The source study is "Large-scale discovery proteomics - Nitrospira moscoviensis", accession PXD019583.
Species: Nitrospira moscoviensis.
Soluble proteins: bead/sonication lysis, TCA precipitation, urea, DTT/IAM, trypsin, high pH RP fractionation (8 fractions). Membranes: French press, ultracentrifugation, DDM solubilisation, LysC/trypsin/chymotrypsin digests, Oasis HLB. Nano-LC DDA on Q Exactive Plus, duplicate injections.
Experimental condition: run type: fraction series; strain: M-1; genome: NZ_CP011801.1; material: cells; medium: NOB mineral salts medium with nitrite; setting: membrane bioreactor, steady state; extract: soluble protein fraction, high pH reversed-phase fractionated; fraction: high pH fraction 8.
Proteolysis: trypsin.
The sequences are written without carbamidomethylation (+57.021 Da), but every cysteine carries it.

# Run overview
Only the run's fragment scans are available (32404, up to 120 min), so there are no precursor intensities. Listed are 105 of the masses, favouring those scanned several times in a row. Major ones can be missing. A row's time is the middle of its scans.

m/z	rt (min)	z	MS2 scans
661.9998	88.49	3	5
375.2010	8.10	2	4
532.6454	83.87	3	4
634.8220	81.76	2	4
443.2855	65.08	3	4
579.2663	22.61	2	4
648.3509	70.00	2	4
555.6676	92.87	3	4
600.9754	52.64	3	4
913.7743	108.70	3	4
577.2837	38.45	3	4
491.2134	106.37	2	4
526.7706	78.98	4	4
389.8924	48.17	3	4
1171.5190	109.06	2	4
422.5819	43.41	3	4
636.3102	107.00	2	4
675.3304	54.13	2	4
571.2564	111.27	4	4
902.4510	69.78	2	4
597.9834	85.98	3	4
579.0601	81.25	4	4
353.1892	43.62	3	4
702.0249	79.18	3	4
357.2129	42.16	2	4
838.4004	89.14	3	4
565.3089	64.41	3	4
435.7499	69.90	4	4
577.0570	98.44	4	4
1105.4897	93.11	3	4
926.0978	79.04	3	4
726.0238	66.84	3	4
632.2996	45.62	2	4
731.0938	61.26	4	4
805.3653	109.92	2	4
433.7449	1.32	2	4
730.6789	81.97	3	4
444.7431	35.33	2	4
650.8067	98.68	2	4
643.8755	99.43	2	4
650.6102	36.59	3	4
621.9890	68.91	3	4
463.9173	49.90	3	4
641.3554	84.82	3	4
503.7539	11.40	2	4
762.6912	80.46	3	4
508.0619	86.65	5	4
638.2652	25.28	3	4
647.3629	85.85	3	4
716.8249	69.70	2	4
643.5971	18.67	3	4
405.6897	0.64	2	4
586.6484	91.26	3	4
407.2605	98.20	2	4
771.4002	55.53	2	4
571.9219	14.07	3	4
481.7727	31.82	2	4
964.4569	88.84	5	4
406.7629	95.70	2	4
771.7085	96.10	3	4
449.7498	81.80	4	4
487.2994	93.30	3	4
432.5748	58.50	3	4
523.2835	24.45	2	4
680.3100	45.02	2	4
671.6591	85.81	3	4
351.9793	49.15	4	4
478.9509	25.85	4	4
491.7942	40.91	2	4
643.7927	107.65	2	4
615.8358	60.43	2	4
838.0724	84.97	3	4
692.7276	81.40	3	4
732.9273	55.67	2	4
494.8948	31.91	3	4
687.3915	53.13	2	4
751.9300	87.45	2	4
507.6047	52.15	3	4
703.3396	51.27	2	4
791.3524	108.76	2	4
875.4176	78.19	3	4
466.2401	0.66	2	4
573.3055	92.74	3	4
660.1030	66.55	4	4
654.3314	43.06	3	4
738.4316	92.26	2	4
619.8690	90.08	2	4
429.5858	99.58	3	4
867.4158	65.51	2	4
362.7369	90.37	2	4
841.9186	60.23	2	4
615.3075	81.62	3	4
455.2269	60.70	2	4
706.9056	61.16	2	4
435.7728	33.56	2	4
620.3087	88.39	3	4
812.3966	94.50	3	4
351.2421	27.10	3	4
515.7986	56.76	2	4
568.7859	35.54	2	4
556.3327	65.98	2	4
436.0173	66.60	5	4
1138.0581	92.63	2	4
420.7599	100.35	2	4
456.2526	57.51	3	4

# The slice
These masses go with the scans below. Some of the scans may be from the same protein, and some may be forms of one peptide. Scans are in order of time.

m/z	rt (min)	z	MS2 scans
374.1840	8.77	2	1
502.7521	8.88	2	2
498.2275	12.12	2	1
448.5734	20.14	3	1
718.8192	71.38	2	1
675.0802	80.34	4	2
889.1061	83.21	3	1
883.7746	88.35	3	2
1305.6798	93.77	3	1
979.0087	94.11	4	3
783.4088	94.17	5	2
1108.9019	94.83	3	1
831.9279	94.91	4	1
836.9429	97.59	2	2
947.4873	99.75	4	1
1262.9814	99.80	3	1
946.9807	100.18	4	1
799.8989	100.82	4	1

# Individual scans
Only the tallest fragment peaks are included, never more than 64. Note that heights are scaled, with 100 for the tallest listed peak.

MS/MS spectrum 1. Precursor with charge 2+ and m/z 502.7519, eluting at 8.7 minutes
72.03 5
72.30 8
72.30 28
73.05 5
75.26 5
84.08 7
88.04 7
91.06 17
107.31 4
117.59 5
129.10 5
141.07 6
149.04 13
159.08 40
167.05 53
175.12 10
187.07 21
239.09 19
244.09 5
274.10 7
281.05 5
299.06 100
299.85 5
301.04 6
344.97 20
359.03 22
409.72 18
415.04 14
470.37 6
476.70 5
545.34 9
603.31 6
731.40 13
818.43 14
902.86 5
Peak labels: 545.34 y4, 731.40 y6 +GE, 818.43 y7 +S, 409.72 y7²⁺, 187.07 b2 +DA, 274.10 b3 +S, 129.10 y1-H2O, 88.04 a1, 159.08 a2, 84.08 imm. K-NH3
Sequence: DASGELREK, 90%

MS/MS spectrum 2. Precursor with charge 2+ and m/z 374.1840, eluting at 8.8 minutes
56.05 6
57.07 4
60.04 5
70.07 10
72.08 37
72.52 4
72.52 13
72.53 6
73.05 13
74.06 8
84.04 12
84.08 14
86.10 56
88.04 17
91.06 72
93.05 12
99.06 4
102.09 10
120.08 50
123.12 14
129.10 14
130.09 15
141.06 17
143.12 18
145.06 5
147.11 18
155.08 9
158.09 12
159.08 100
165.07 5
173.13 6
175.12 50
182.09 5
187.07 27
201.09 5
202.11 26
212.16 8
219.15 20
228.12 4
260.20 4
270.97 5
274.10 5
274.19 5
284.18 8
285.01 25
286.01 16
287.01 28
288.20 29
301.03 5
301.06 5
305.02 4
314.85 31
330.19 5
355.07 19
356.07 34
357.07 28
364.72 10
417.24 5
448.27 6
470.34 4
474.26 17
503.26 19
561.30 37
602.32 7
Relative to scan 1, this peptide measures about 257.14 Da lighter. Recurring here: scan 1's b2 and b3. Shifted by that mass: scan 1's y4 to 288.20 (y2 here), y7 to 561.30 (y5 here).
Peak labels: 175.12 y1 +R, 288.20 y2 +L, 417.24 y3 +E, 561.30 y5 +SG, 187.07 b2 +DA, 274.10 b3 +S, 158.09 y1-NH3, 88.04 a1, 159.08 a2, 60.04 imm. S, 84.04 imm. E-H2O, 86.10 imm. L/I
Sequence: DASGELR, 99%

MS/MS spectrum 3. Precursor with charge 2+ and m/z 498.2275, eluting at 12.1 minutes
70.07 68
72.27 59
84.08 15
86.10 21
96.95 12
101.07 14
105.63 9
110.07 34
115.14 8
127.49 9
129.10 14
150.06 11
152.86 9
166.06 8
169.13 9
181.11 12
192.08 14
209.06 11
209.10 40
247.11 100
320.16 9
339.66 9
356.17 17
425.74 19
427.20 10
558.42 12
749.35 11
Peak labels: 150.06 y1 +M, 247.11 y2 +P, 209.10 b2 +AH, 356.17 b3 +F, 427.20 b4 +A, 749.35 b7 +HGQ, 181.11 a2, 70.07 imm. P, 101.07 imm. Q, 110.07 imm. H
Sequence: AHFAHGQPM, 98%

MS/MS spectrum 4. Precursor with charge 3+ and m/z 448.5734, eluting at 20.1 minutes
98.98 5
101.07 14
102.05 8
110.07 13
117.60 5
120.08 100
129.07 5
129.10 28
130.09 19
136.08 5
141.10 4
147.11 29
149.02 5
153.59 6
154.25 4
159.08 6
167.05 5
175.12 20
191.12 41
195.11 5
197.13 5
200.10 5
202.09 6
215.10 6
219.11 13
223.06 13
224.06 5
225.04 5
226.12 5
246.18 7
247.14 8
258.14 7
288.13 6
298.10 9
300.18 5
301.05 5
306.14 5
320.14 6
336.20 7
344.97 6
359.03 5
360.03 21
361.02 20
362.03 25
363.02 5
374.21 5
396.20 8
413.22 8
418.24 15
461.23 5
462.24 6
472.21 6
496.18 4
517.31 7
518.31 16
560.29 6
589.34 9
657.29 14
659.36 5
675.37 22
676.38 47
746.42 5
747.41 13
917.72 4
Peak labels: 147.11 y1 +K, 246.18 y2 +V, 413.22 b4, 657.29 b6 +ED, 129.10 y1-H2O, 130.09 y1-NH3, 396.20 b4-NH3, 320.14 b6-H2O²⁺, 101.07 a1, 102.05 imm. E
Sequence: QRGAEDAQQLVK isolated at M+1, 80%; else something unlisted, 20%

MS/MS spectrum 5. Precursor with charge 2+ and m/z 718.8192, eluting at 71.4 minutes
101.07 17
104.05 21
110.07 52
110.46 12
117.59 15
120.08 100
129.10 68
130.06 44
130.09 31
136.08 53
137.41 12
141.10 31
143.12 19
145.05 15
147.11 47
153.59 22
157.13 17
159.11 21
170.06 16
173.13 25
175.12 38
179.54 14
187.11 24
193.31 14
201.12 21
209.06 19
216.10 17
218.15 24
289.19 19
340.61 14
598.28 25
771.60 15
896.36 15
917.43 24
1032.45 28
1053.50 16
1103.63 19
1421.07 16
Peak labels: none made
Sequence: none found

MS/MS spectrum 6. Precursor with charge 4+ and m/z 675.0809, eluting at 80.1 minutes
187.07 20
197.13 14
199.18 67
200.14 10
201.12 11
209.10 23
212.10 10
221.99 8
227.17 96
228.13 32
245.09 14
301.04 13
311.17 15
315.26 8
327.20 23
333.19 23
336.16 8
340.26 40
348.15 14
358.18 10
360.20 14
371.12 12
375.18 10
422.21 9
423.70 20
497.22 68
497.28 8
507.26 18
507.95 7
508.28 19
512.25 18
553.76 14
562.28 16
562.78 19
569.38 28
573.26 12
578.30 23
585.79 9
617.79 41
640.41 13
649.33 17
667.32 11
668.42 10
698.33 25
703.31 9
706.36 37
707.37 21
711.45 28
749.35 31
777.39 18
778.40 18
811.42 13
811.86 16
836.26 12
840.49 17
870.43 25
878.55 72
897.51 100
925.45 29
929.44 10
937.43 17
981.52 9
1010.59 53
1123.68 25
Peak labels: 512.25 y3 +FW[Dioxidation]K, 698.33 y4 +W, 811.42 y5 +I, 925.45 y6 +N, 209.10 b2 +AH, 749.35 b7, 375.18 b7²⁺, 423.70 b8²⁺ +P, 497.22 b9²⁺ +M[Oxidation], 553.76 b10²⁺ +L, 617.79 b11²⁺ +Q, 667.32 b12²⁺ +V, 778.40 b21³⁺, 348.15 y2-NH3, 929.44 b9-CH4SO, 212.10 int(GGP), 311.17 int(PVN), 327.20 int(VNI), 358.18 int(PM[Oxidation]L)
Sequence: AHFAHGQPM[Oxidation]LQVEGGPVNIWFW[Dioxidation]K, 75%; else AHFAHGQPM[Oxidation]LQVEGGPVNIW[Dioxidation]FWK, 10%; else something unlisted, 15%
The fragments leave the site open.

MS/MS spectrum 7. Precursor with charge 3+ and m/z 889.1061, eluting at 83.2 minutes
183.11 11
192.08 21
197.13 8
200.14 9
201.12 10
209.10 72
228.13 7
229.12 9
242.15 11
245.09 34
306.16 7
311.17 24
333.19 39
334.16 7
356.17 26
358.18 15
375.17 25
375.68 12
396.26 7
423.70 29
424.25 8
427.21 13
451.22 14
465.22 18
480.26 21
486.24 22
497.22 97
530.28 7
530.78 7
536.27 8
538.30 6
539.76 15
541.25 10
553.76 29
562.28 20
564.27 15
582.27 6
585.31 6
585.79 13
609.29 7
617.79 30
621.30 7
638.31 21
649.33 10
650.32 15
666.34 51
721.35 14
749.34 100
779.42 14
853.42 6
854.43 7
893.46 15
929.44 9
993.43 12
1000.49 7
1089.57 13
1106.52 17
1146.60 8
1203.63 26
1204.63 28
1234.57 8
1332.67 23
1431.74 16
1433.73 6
Against scan 3, the neutral mass is about 1669.86 Da heavier. Recurring here: that scan's b2, b3, b4 and b7.
Peak labels: 333.19 y2 +WK, 480.26 y3 +F, 666.34 y4 +W, 779.42 y5 +I, 893.46 y6 +N, 1089.57 y8 +PV, 1146.60 y9 +G, 1203.63 y10 +G, 1332.67 y11 +E, 1431.74 y12 +V, 209.10 b2 +AH, 356.17 b3 +F, 427.21 b4 +A, 564.27 b5 +H, 621.30 b6 +G, 749.34 b7 +Q, 423.70 b8²⁺ +P, 993.43 b9 +M[Oxidation], 497.22 b9²⁺, 1106.52 b10 +L, 553.76 b10²⁺, 1234.57 b11 +Q, 617.79 b11²⁺, 1000.49 b19²⁺, 536.27 a5, 721.35 a7, 197.13 int(PV), 200.14 int(QV-CO), 201.12 int(VE-CO), 228.13 int(QV), 229.12 int(VE), 242.15 int(LQ), 245.09 int(PM[Oxidation]), 306.16 int(WF-CO), 311.17 int(PVN), 334.16 int(WF), 358.18 int(PM[Oxidation]L), 424.25 int(PVNI), 486.24 int(QPM[Oxidation]L), 585.31 int(PM[Oxidation]LQV), 1204.63 y10 iso1
Sequence: AHFAHGQPM[Oxidation]LQVEGGPVNIWFWK, 99%

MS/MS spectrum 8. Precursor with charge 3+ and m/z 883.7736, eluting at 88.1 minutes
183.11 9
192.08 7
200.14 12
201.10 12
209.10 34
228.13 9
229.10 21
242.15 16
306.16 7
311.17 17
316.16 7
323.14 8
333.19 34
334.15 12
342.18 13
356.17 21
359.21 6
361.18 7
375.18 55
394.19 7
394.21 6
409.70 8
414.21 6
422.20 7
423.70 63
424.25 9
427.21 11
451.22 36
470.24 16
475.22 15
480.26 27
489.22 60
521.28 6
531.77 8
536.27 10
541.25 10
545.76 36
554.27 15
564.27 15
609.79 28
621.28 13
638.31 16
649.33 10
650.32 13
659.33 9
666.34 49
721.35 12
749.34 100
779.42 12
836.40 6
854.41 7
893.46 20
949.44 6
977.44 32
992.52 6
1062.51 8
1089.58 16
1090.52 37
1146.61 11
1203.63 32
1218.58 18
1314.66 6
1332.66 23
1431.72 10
Relative to scan 7, this peptide measures about 16.00 Da lighter. Recurring here: scan 7's y4, y5, y6, y8, y9, y10, y11 and y12. Shifted by that mass, divided by the ion's charge: that scan's b9 to 977.44, b9²⁺ to 489.22, b10 to 1090.52, b10²⁺ to 545.76, b11 to 1218.58.
Peak labels: 333.19 y2 +WK, 480.26 y3 +F, 666.34 y4 +W, 779.42 y5 +I, 893.46 y6 +N, 992.52 y7 +V, 1089.58 y8 +P, 1146.61 y9 +G, 1203.63 y10 +G, 1332.66 y11 +E, 1431.72 y12 +V, 209.10 b2 +AH, 356.17 b3 +F, 427.21 b4 +A, 564.27 b5 +H, 621.28 b6 +G, 749.34 b7 +Q, 375.18 b7²⁺, 423.70 b8²⁺ +P, 977.44 b9 +M, 489.22 b9²⁺, 1090.52 b10 +L, 545.76 b10²⁺, 1218.58 b11 +Q, 609.79 b11²⁺, 659.33 b12²⁺ +V, 316.16 y2-NH3, 1314.66 y11-H2O, 650.32 b12-H2O²⁺, 536.27 a5, 721.35 a7, 949.44 a9, 200.14 int(QV-CO), 201.10 int(PM-CO), 228.13 int(QV), 229.10 int(PM), 242.15 int(LQ), 306.16 int(WF-CO), 311.17 int(PVN), 323.14 int(HGQ), 334.15 int(WF), 342.18 int(PML), 414.21 int(NIW), 424.25 int(PVNI), 470.24 int(QPML)
Sequence: AHFAHGQPMLQVEGGPVNIWFWK, 99%

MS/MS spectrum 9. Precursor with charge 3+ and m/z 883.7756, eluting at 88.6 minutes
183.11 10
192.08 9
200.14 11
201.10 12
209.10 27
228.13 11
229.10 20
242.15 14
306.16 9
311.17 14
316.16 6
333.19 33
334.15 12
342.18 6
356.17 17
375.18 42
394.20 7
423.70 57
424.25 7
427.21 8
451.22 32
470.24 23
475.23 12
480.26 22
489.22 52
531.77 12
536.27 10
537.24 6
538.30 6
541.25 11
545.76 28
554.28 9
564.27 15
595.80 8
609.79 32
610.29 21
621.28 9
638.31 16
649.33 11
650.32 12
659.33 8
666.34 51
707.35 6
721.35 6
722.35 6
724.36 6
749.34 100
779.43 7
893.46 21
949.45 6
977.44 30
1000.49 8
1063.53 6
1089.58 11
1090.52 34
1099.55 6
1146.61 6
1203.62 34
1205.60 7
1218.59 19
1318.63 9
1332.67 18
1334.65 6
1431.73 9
The same precursor as scan 8 and at about the same time. The peaks in common include that scan's y4, y5, y6, y8, y9, y10, y11 and y12.
Peak labels: 333.19 y2 +WK, 480.26 y3 +F, 666.34 y4 +W, 779.43 y5 +I, 893.46 y6 +N, 1089.58 y8 +PV, 1146.61 y9 +G, 1203.62 y10 +G, 1332.67 y11 +E, 1431.73 y12 +V, 209.10 b2 +AH, 356.17 b3 +F, 427.21 b4 +A, 564.27 b5 +H, 621.28 b6 +G, 749.34 b7 +Q, 375.18 b7²⁺, 423.70 b8²⁺ +P, 977.44 b9 +M, 489.22 b9²⁺, 1090.52 b10 +L, 545.76 b10²⁺, 1218.59 b11 +Q, 609.79 b11²⁺, 659.33 b12²⁺ +V, 316.16 y2-NH3, 650.32 b12-H2O²⁺, 536.27 a5, 721.35 a7, 200.14 int(QV-CO), 201.10 int(PM-CO), 228.13 int(QV), 229.10 int(PM), 242.15 int(LQ), 306.16 int(WF-CO), 311.17 int(PVN), 334.15 int(WF), 342.18 int(PML), 424.25 int(PVNI), 470.24 int(QPML)
Sequence: AHFAHGQPMLQVEGGPVNIWFWK, 99%

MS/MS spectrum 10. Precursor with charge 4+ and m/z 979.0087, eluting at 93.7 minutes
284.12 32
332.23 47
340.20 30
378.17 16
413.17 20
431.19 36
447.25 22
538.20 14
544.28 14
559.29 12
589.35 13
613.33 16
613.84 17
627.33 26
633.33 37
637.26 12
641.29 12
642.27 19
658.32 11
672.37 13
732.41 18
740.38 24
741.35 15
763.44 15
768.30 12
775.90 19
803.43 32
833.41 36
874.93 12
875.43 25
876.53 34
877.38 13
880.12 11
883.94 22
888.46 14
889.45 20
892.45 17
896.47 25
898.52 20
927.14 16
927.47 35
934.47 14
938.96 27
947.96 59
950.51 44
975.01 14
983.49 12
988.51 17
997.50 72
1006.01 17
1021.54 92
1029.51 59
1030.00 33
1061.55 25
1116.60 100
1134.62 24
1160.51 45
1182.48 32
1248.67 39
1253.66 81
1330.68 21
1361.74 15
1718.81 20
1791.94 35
Peak labels: 332.23 y3 +GKK, 447.25 y4 +D, 633.33 y5 +W, 732.41 y6 +V, 803.43 y7 +A, 950.51 y8 +F, 1021.54 y9 +A, 1134.62 y10 +I, 1248.67 y11 +N, 1361.74 y12 +I, 1791.94 y16, 896.47 y16²⁺, 1330.68 y24²⁺, 589.35 b5, 1116.60 b10, 1253.66 b11 +H, 627.33 b11²⁺, 740.38 b13²⁺ +PE, 775.90 b14²⁺ +A, 833.41 b15²⁺ +D, 883.94 b16²⁺ +T, 947.96 b17²⁺ +Q, 997.50 b18²⁺ +V, 1061.55 b19²⁺ +K, 927.14 b25³⁺, 988.51 b27³⁺ +IA, 672.37 y12-H2O²⁺, 874.93 b16-H2O²⁺, 938.96 b17-H2O²⁺, 413.17 int(PEAD), 431.19 int(PGEF), 544.28 int(PGEFI), 927.47 b25³⁺ iso1
Sequence: VVFSRPLTTDHPEADTQVKPGEFINIAFAVWDGKK, 99%

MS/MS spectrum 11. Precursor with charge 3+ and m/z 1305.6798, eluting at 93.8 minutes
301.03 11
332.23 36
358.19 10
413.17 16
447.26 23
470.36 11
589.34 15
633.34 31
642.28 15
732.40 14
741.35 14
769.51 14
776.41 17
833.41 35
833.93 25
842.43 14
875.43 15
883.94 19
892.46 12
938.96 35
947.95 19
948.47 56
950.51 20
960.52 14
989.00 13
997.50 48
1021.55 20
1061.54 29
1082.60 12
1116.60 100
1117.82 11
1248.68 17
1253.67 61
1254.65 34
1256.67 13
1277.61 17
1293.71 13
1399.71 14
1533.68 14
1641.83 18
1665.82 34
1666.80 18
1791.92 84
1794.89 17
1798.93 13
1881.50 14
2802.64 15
Peak labels: 332.23 y3 +GKK, 447.26 y4 +D, 633.34 y5 +W, 732.40 y6 +V, 950.51 y8 +FA, 1021.55 y9 +A, 1248.68 y11 +NI, 1791.92 y16, 960.52 y17²⁺ +K, 589.34 b5, 1116.60 b10, 1253.67 b11 +H, 1665.82 b15, 833.41 b15²⁺, 883.94 b16²⁺ +T, 947.95 b17²⁺ +Q, 997.50 b18²⁺ +V, 1061.54 b19²⁺ +K, 358.19 y6-NH3²⁺, 875.43 b16-NH3²⁺, 938.96 b17-H2O²⁺, 989.00 b18-NH3²⁺, 413.17 int(PEAD), 642.28 int(PEADTQ)
Sequence: VVFSRPLTTDHPEADTQVKPGEFINIAFAVWDGKK isolated at M+2, 90%

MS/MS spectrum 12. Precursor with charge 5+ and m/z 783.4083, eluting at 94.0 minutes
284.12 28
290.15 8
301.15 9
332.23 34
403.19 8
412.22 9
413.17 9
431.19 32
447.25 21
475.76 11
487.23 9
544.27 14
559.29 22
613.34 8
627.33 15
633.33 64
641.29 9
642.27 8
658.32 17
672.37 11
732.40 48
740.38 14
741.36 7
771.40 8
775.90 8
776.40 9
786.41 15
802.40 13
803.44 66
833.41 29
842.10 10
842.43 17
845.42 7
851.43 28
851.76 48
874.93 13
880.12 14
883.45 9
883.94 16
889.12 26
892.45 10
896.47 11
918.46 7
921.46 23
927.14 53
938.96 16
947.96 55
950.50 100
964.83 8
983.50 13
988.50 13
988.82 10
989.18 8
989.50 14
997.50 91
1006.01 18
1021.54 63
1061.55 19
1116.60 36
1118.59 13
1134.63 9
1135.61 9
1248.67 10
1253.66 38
Same neutral mass as scan 10, at another charge and at about the same time. The peaks in common include that scan's y5, y6, y7, y8, y9, y10, y11 and y16²⁺.
Peak labels: 332.23 y3 +GKK, 447.25 y4 +D, 633.33 y5 +W, 732.40 y6 +V, 803.44 y7 +A, 950.50 y8 +F, 475.76 y8²⁺, 1021.54 y9 +A, 1134.63 y10 +I, 1248.67 y11 +N, 896.47 y16²⁺, 1116.60 b10, 1253.66 b11 +H, 627.33 b11²⁺, 740.38 b13²⁺ +PE, 775.90 b14²⁺ +A, 833.41 b15²⁺ +D, 883.94 b16²⁺ +T, 947.96 b17²⁺ +Q, 997.50 b18²⁺ +V, 1061.55 b19²⁺ +K, 802.40 b22³⁺ +PGE, 851.43 b23³⁺ +F, 889.12 b24³⁺ +I, 927.14 b25³⁺ +N, 964.83 b26³⁺ +I, 988.50 b27³⁺ +A, 786.41 y7-NH3, 672.37 y12-H2O²⁺, 874.93 b16-H2O²⁺, 938.96 b17-H2O²⁺, 284.12 int(PGE), 290.15 int(AFA), 301.15 int(DGK), 412.22 int(KPGE), 413.17 int(PEAD), 431.19 int(PGEF), 487.23 int(WDGK), 544.27 int(PGEFI), 642.27 int(PEADTQ), 658.32 int(PGEFIN), 776.40 b14²⁺ iso1, 851.76 b23³⁺ iso1
Sequence: VVFSRPLTTDHPEADTQVKPGEFINIAFAVWDGKK, 99%

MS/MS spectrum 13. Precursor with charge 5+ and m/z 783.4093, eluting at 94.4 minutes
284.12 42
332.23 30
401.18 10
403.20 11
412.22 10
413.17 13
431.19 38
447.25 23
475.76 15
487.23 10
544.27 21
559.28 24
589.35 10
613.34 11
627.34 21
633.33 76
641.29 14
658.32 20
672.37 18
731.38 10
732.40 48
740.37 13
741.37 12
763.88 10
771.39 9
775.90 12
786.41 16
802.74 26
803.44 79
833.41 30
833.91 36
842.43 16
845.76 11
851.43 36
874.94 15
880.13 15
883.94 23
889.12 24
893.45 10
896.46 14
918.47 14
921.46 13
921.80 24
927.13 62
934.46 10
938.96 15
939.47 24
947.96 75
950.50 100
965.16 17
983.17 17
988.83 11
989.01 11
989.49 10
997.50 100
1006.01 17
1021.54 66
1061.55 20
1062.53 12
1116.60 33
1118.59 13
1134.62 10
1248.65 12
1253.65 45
Same neutral mass as scan 10, in a different charge state. Shared peaks include that scan's y5, y6, y7, y8, y9, y10, y11 and y16²⁺.
Peak labels: 332.23 y3 +GKK, 447.25 y4 +D, 633.33 y5 +W, 732.40 y6 +V, 803.44 y7 +A, 950.50 y8 +F, 475.76 y8²⁺, 1021.54 y9 +A, 1134.62 y10 +I, 1248.65 y11 +N, 896.46 y16²⁺, 589.35 b5, 1116.60 b10, 1253.65 b11 +H, 627.34 b11²⁺, 740.37 b13²⁺ +PE, 775.90 b14²⁺ +A, 833.41 b15²⁺ +D, 883.94 b16²⁺ +T, 947.96 b17²⁺ +Q, 997.50 b18²⁺ +V, 1061.55 b19²⁺ +K, 851.43 b23³⁺, 889.12 b24³⁺ +I, 927.13 b25³⁺ +N, 786.41 y7-NH3, 672.37 y12-H2O²⁺, 731.38 b13-H2O²⁺, 874.94 b16-H2O²⁺, 938.96 b17-H2O²⁺, 939.47 b17-NH3²⁺, 284.12 int(PGE), 401.18 int(VWD), 412.22 int(KPGE), 431.19 int(PGEF), 487.23 int(WDGK), 544.27 int(PGEFI), 658.32 int(PGEFIN), 833.91 b15²⁺ iso1
Sequence: VVFSRPLTTDHPEADTQVKPGEFINIAFAVWDGKK, 99%

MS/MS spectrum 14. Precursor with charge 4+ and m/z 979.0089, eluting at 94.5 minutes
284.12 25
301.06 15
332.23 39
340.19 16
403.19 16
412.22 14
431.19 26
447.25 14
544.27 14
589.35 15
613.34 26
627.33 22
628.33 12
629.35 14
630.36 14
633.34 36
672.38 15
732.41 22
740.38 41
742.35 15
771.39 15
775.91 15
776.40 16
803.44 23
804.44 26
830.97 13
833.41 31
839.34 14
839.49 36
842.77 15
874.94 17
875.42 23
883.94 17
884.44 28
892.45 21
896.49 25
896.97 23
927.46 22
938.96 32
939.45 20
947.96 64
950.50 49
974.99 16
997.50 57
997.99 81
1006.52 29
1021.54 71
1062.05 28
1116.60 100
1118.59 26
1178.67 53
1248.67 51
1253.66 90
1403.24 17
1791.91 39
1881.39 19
Same precursor as scan 10. The peaks in common include scan 10's y3, y4, y5, y6, y7, y8, y9 and y11.
Peak labels: 332.23 y3 +GKK, 447.25 y4 +D, 633.34 y5 +W, 732.41 y6 +V, 803.44 y7 +A, 950.50 y8 +F, 1021.54 y9 +A, 1248.67 y11 +NI, 896.49 y16²⁺, 589.35 b5, 1116.60 b10, 1253.66 b11 +H, 627.33 b11²⁺, 740.38 b13²⁺ +PE, 775.91 b14²⁺ +A, 833.41 b15²⁺ +D, 883.94 b16²⁺ +T, 947.96 b17²⁺ +Q, 997.50 b18²⁺ +V, 672.38 y12-H2O²⁺, 874.94 b16-H2O²⁺, 875.42 b16-NH3²⁺, 938.96 b17-H2O²⁺, 939.45 b17-NH3²⁺, 284.12 int(PGE), 412.22 int(KPGE), 431.19 int(PGEF), 544.27 int(PGEFI), 884.44 b16²⁺ iso1
Sequence: VVFSRPLTTDHPEADTQVKPGEFINIAFAVWDGKK, 99%

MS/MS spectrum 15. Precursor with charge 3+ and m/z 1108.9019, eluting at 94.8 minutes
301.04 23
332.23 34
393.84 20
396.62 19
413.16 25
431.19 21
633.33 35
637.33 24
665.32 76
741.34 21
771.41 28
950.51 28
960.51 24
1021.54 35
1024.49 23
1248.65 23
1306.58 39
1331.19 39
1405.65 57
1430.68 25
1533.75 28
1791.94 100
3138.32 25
Compared with scan 12, the neutral mass is about 588.32 Da lighter. Recurring here: scan 12's y3, y5, y8, y9 and y11. Moved by the same mass: scan 12's b11 to 665.32 (b6 here).
Peak labels: 332.23 y3 +GKK, 633.33 y5 +WD, 950.51 y8 +FAV, 1021.54 y9 +A, 1248.65 y11 +NI, 1791.94 y16, 960.51 y17²⁺ +K, 665.32 b6, 1306.58 b12, 1405.65 b13 +V, 1533.75 b14 +K, 1430.68 b26-H2O²⁺, 637.33 a6, 413.16 int(PEAD)
Sequence: PLTTDHPEADTQVKPGEFINIAFAVWDGKK, 90%

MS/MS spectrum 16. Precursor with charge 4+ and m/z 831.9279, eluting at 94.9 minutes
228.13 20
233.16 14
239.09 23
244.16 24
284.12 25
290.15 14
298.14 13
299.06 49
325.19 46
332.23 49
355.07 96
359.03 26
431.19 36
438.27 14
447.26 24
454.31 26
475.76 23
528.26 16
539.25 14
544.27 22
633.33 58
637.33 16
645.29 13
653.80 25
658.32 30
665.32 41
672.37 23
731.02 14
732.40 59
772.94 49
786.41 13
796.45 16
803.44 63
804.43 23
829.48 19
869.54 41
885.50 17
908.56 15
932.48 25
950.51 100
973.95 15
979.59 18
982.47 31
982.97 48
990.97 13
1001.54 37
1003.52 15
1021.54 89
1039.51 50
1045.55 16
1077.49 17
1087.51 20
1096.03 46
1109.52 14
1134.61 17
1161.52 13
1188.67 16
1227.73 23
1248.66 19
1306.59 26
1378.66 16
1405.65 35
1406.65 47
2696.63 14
Same neutral mass as scan 15, at another charge and at about the same time. The peaks in common include that scan's b6, b12, b13, y3, y5, y8, y9 and y11.
Peak labels: 332.23 y3 +GKK, 447.26 y4 +D, 633.33 y5 +W, 732.40 y6 +V, 803.44 y7 +A, 950.51 y8 +F, 475.76 y8²⁺, 1021.54 y9 +A, 1248.66 y11 +NI, 528.26 b5, 665.32 b6 +H, 1077.49 b10, 539.25 b10²⁺, 1306.59 b12 +TQ, 653.80 b12²⁺, 1405.65 b13 +V, 544.27 b15³⁺ +KP, 982.47 b18²⁺ +GEF, 1096.03 b20²⁺ +IN, 731.02 b20³⁺, 786.41 y7-NH3, 1003.52 y9-H2O, 672.37 y12-H2O²⁺, 1001.54 y18-NH3²⁺, 645.29 b12-NH3²⁺, 973.95 b18-NH3²⁺, 1087.51 b20-NH3²⁺, 637.33 a6, 228.13 int(QV), 284.12 int(PGE), 290.15 int(AFA), 298.14 int(PEA), 431.19 int(PGEF), 658.32 int(PGEFIN), 982.97 b18²⁺ iso1, 1406.65 b13 iso1
Sequence: PLTTDHPEADTQVKPGEFINIAFAVWDGKK, 99%

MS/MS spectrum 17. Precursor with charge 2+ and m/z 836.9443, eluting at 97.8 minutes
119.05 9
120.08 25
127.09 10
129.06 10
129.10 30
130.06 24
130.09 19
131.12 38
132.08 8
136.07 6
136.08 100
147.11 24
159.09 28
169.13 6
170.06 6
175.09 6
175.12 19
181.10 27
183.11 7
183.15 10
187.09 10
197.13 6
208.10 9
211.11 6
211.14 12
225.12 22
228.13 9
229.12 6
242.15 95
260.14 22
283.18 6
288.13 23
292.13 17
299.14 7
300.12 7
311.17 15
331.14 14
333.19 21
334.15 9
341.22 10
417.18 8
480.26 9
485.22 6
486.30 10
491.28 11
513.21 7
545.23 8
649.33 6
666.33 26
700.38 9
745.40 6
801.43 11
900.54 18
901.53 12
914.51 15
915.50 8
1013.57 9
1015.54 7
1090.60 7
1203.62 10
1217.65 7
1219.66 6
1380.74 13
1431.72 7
Relative to scan 8, the neutral mass is about 976.42 Da lighter. The peaks in common include that scan's y2, y3, y4, y10 and y12. Moved by the same mass: that scan's b11 to 242.15 (b2 here).
Peak labels: 147.11 y1 +K, 333.19 y2 +W, 480.26 y3 +F, 666.33 y4 +W, 1203.62 y10, 1431.72 y12 +VE, 242.15 b2 +LQ, 341.22 b3 +V, 129.10 y1-H2O, 130.09 y1-NH3, 649.33 y4-NH3, 225.12 b2-NH3, 311.17 int(PVN), 120.08 imm. F, 159.09 imm. W
Sequence: LQVEGGPVNIWFWK, 99%

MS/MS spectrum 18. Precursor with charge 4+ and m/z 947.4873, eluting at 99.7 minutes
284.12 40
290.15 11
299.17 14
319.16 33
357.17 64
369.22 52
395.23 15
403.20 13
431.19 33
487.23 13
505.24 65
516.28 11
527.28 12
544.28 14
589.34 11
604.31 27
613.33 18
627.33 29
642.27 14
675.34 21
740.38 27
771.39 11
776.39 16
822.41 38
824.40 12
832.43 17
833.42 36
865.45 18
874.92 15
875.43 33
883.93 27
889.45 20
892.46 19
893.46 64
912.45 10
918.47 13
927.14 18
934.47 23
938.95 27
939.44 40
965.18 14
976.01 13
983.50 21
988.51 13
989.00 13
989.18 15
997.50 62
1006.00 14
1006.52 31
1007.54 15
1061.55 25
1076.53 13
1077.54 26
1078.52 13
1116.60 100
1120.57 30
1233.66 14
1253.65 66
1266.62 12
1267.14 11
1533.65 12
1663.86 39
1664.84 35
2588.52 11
Peak labels: 319.16 y3 +DGK, 505.24 y4 +W, 604.31 y5 +V, 675.34 y6 +A, 822.41 y7 +F, 893.46 y8 +A, 1006.52 y9 +I, 1120.57 y10 +N, 1233.66 y11 +I, 1663.86 y15, 832.43 y15²⁺, 1266.62 y23²⁺, 589.34 b5, 1116.60 b10, 1253.65 b11 +H, 627.33 b11²⁺, 740.38 b13²⁺ +PE, 833.42 b15²⁺ +AD, 883.93 b16²⁺ +T, 997.50 b18²⁺ +QV, 1061.55 b19²⁺ +K, 927.14 b25³⁺, 988.51 b27³⁺ +IA, 487.23 y4-H2O, 403.20 y7-NH3²⁺, 875.43 y8-H2O, 824.40 b15-H2O²⁺, 874.92 b16-H2O²⁺, 938.95 b17-H2O²⁺, 939.44 b17-NH3²⁺, 989.00 b18-NH3²⁺, 284.12 int(PGE), 290.15 int(AFA), 299.17 int(NIA), 431.19 int(PGEF), 544.28 int(PGEFI), 642.27 int(PEADTQ)
Sequence: VVFSRPLTTDHPEADTQVKPGEFINIAFAVWDGK isolated at M+2, 99%

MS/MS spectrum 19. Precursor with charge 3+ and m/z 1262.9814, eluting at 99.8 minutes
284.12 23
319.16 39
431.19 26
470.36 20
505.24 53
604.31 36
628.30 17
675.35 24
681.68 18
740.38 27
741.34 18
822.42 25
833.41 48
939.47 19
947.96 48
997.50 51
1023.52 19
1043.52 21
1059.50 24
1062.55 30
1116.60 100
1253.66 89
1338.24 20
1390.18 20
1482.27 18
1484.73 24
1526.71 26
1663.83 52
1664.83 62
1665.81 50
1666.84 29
Peak labels: 319.16 y3 +DGK, 505.24 y4 +W, 604.31 y5 +V, 675.35 y6 +A, 822.42 y7 +F, 1663.83 y15, 1116.60 b10, 1253.66 b11 +H, 740.38 b13²⁺ +PE, 1665.81 b15 +AD, 833.41 b15²⁺, 947.96 b17²⁺ +TQ, 997.50 b18²⁺ +V, 1482.27 b27²⁺, 1484.73 y27-H2O²⁺, 939.47 b17-NH3²⁺, 284.12 int(PGE), 1664.83 y15 iso1
Sequence: VVFSRPLTTDHPEADTQVKPGEFINIAFAVWDGK isolated at M+2, 85%; else something unlisted, 15%

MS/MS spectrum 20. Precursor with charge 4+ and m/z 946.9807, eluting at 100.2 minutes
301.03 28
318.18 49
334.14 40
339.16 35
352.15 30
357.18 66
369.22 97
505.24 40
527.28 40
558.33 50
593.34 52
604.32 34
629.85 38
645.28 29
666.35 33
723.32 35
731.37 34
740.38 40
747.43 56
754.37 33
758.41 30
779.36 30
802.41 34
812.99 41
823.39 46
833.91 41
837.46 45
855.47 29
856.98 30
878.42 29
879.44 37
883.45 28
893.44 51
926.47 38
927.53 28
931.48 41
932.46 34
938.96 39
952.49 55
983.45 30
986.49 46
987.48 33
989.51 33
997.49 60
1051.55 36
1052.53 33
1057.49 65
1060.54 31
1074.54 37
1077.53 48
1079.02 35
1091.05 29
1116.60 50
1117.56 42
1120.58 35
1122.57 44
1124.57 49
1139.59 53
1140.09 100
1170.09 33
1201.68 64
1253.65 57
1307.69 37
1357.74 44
Against scan 12, this peptide measures about 128.11 Da lighter. The peaks in common include scan 12's b10, b11, b13²⁺, b18²⁺ and b22³⁺. Shifted by that mass: scan 12's y9 to 893.44 (y8 here), y11 to 1120.58 (y10 here).
Peak labels: 505.24 y4, 604.32 y5 +V, 893.44 y8 +AFA, 1120.58 y10 +NI, 1116.60 b10, 1253.65 b11 +H, 740.38 b13²⁺ +PE, 997.49 b18²⁺, 802.41 b22³⁺, 989.51 y9-NH3, 1051.55 y19-H2O²⁺, 731.37 b13-H2O²⁺, 938.96 b17-H2O²⁺, 1052.53 b19-H2O²⁺, 334.14 int(GEF)
Sequence: VVFSRPLTTDHPEADTQVKPGEFINIAFAVWDGK, 90%

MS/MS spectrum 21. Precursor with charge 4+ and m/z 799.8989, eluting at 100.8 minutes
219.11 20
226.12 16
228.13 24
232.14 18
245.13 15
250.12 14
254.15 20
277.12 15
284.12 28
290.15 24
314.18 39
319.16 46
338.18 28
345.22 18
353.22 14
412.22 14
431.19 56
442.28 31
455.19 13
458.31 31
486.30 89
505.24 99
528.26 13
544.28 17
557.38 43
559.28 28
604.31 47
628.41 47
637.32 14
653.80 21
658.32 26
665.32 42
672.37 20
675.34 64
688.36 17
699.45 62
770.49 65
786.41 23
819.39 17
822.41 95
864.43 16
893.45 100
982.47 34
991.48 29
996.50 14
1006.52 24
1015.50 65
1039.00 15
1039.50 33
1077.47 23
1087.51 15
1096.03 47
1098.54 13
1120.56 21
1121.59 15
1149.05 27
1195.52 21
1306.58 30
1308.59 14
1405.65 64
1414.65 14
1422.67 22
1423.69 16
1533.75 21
Relative to scan 16, this peptide measures about 128.12 Da lighter. Shared peaks include scan 16's b6, b10, b12, b12²⁺, b13, b15³⁺, b18²⁺ and b20²⁺. Moved by the same mass: that scan's y8 to 822.41 (y7 here), y11 to 1120.56 (y10 here).
Peak labels: 319.16 y3 +DGK, 505.24 y4 +W, 604.31 y5 +V, 675.34 y6 +A, 338.18 y6²⁺, 822.41 y7 +F, 893.45 y8 +A, 1006.52 y9 +I, 1120.56 y10 +N, 528.26 b5, 665.32 b6 +H, 1077.47 b10, 1306.58 b12 +TQ, 653.80 b12²⁺, 1405.65 b13 +V, 1533.75 b14 +K, 544.28 b15³⁺ +P, 982.47 b18²⁺ +GEF, 1039.00 b19²⁺ +I, 1096.03 b20²⁺ +N, 658.32 y6-NH3, 1087.51 b20-NH3²⁺, 637.32 a6, 219.11 int(AF), 228.13 int(QV), 277.12 int(EF), 284.12 int(PGE), 290.15 int(AFA), 412.22 int(KPGE), 431.19 int(PGEF), 1039.50 b19²⁺ iso1
Sequence: PLTTDHPEADTQVKPGEFINIAFAVWDGK, 99%

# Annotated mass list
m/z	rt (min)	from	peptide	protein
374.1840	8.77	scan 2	DASGELR	Putative nitrite oxidoreductase, membrane subunit (A0A0K2G877)
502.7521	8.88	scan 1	DASGELREK	Putative nitrite oxidoreductase, membrane subunit (A0A0K2G877)
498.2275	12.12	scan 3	AHFAHGQPM	Putative nitrite oxidoreductase, membrane subunit (A0A0K2G877)
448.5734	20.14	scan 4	QRGAEDAQQLVK isolated at M+1 (uncertain)	Putative RsbT co-antagonist protein rsbRA (A0A0K2GE18), if the peptide is right
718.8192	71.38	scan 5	unlabelled	-
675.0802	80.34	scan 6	AHFAHGQPM[Oxidation]LQVEGGPVNIWFW[Dioxidation]K (site uncertain)	Putative nitrite oxidoreductase, membrane subunit (A0A0K2G877)
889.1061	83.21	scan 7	AHFAHGQPM[Oxidation]LQVEGGPVNIWFWK	Putative nitrite oxidoreductase, membrane subunit (A0A0K2G877)
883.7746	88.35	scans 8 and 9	AHFAHGQPMLQVEGGPVNIWFWK	Putative nitrite oxidoreductase, membrane subunit (A0A0K2G877)
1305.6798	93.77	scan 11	VVFSRPLTTDHPEADTQVKPGEFINIAFAVWDGKK isolated at M+2	Putative nitrite oxidoreductase, membrane subunit (A0A0K2G877)
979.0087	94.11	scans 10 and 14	VVFSRPLTTDHPEADTQVKPGEFINIAFAVWDGKK	Putative nitrite oxidoreductase, membrane subunit (A0A0K2G877)
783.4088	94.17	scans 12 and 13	VVFSRPLTTDHPEADTQVKPGEFINIAFAVWDGKK	Putative nitrite oxidoreductase, membrane subunit (A0A0K2G877)
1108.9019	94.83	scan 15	PLTTDHPEADTQVKPGEFINIAFAVWDGKK	Putative nitrite oxidoreductase, membrane subunit (A0A0K2G877)
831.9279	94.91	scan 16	PLTTDHPEADTQVKPGEFINIAFAVWDGKK	Putative nitrite oxidoreductase, membrane subunit (A0A0K2G877)
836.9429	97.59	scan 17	LQVEGGPVNIWFWK	Putative nitrite oxidoreductase, membrane subunit (A0A0K2G877)
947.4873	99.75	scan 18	VVFSRPLTTDHPEADTQVKPGEFINIAFAVWDGK isolated at M+2	Putative nitrite oxidoreductase, membrane subunit (A0A0K2G877)
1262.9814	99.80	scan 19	VVFSRPLTTDHPEADTQVKPGEFINIAFAVWDGK isolated at M+2	Putative nitrite oxidoreductase, membrane subunit (A0A0K2G877)
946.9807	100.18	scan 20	VVFSRPLTTDHPEADTQVKPGEFINIAFAVWDGK	Putative nitrite oxidoreductase, membrane subunit (A0A0K2G877)
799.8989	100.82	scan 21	PLTTDHPEADTQVKPGEFINIAFAVWDGK	Putative nitrite oxidoreductase, membrane subunit (A0A0K2G877)

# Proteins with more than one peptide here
- Scans 1, 2, 3, 6, 7, 8, 9, 10, 11, 12, 13, 14, 15, 16, 17, 18, 19, 20 and 21: 9 peptides of Putative nitrite oxidoreductase, membrane subunit (NITMOv2_0740, A0A0K2G877). These scans cover residues 126-148 and 186-229 of its 279 residues.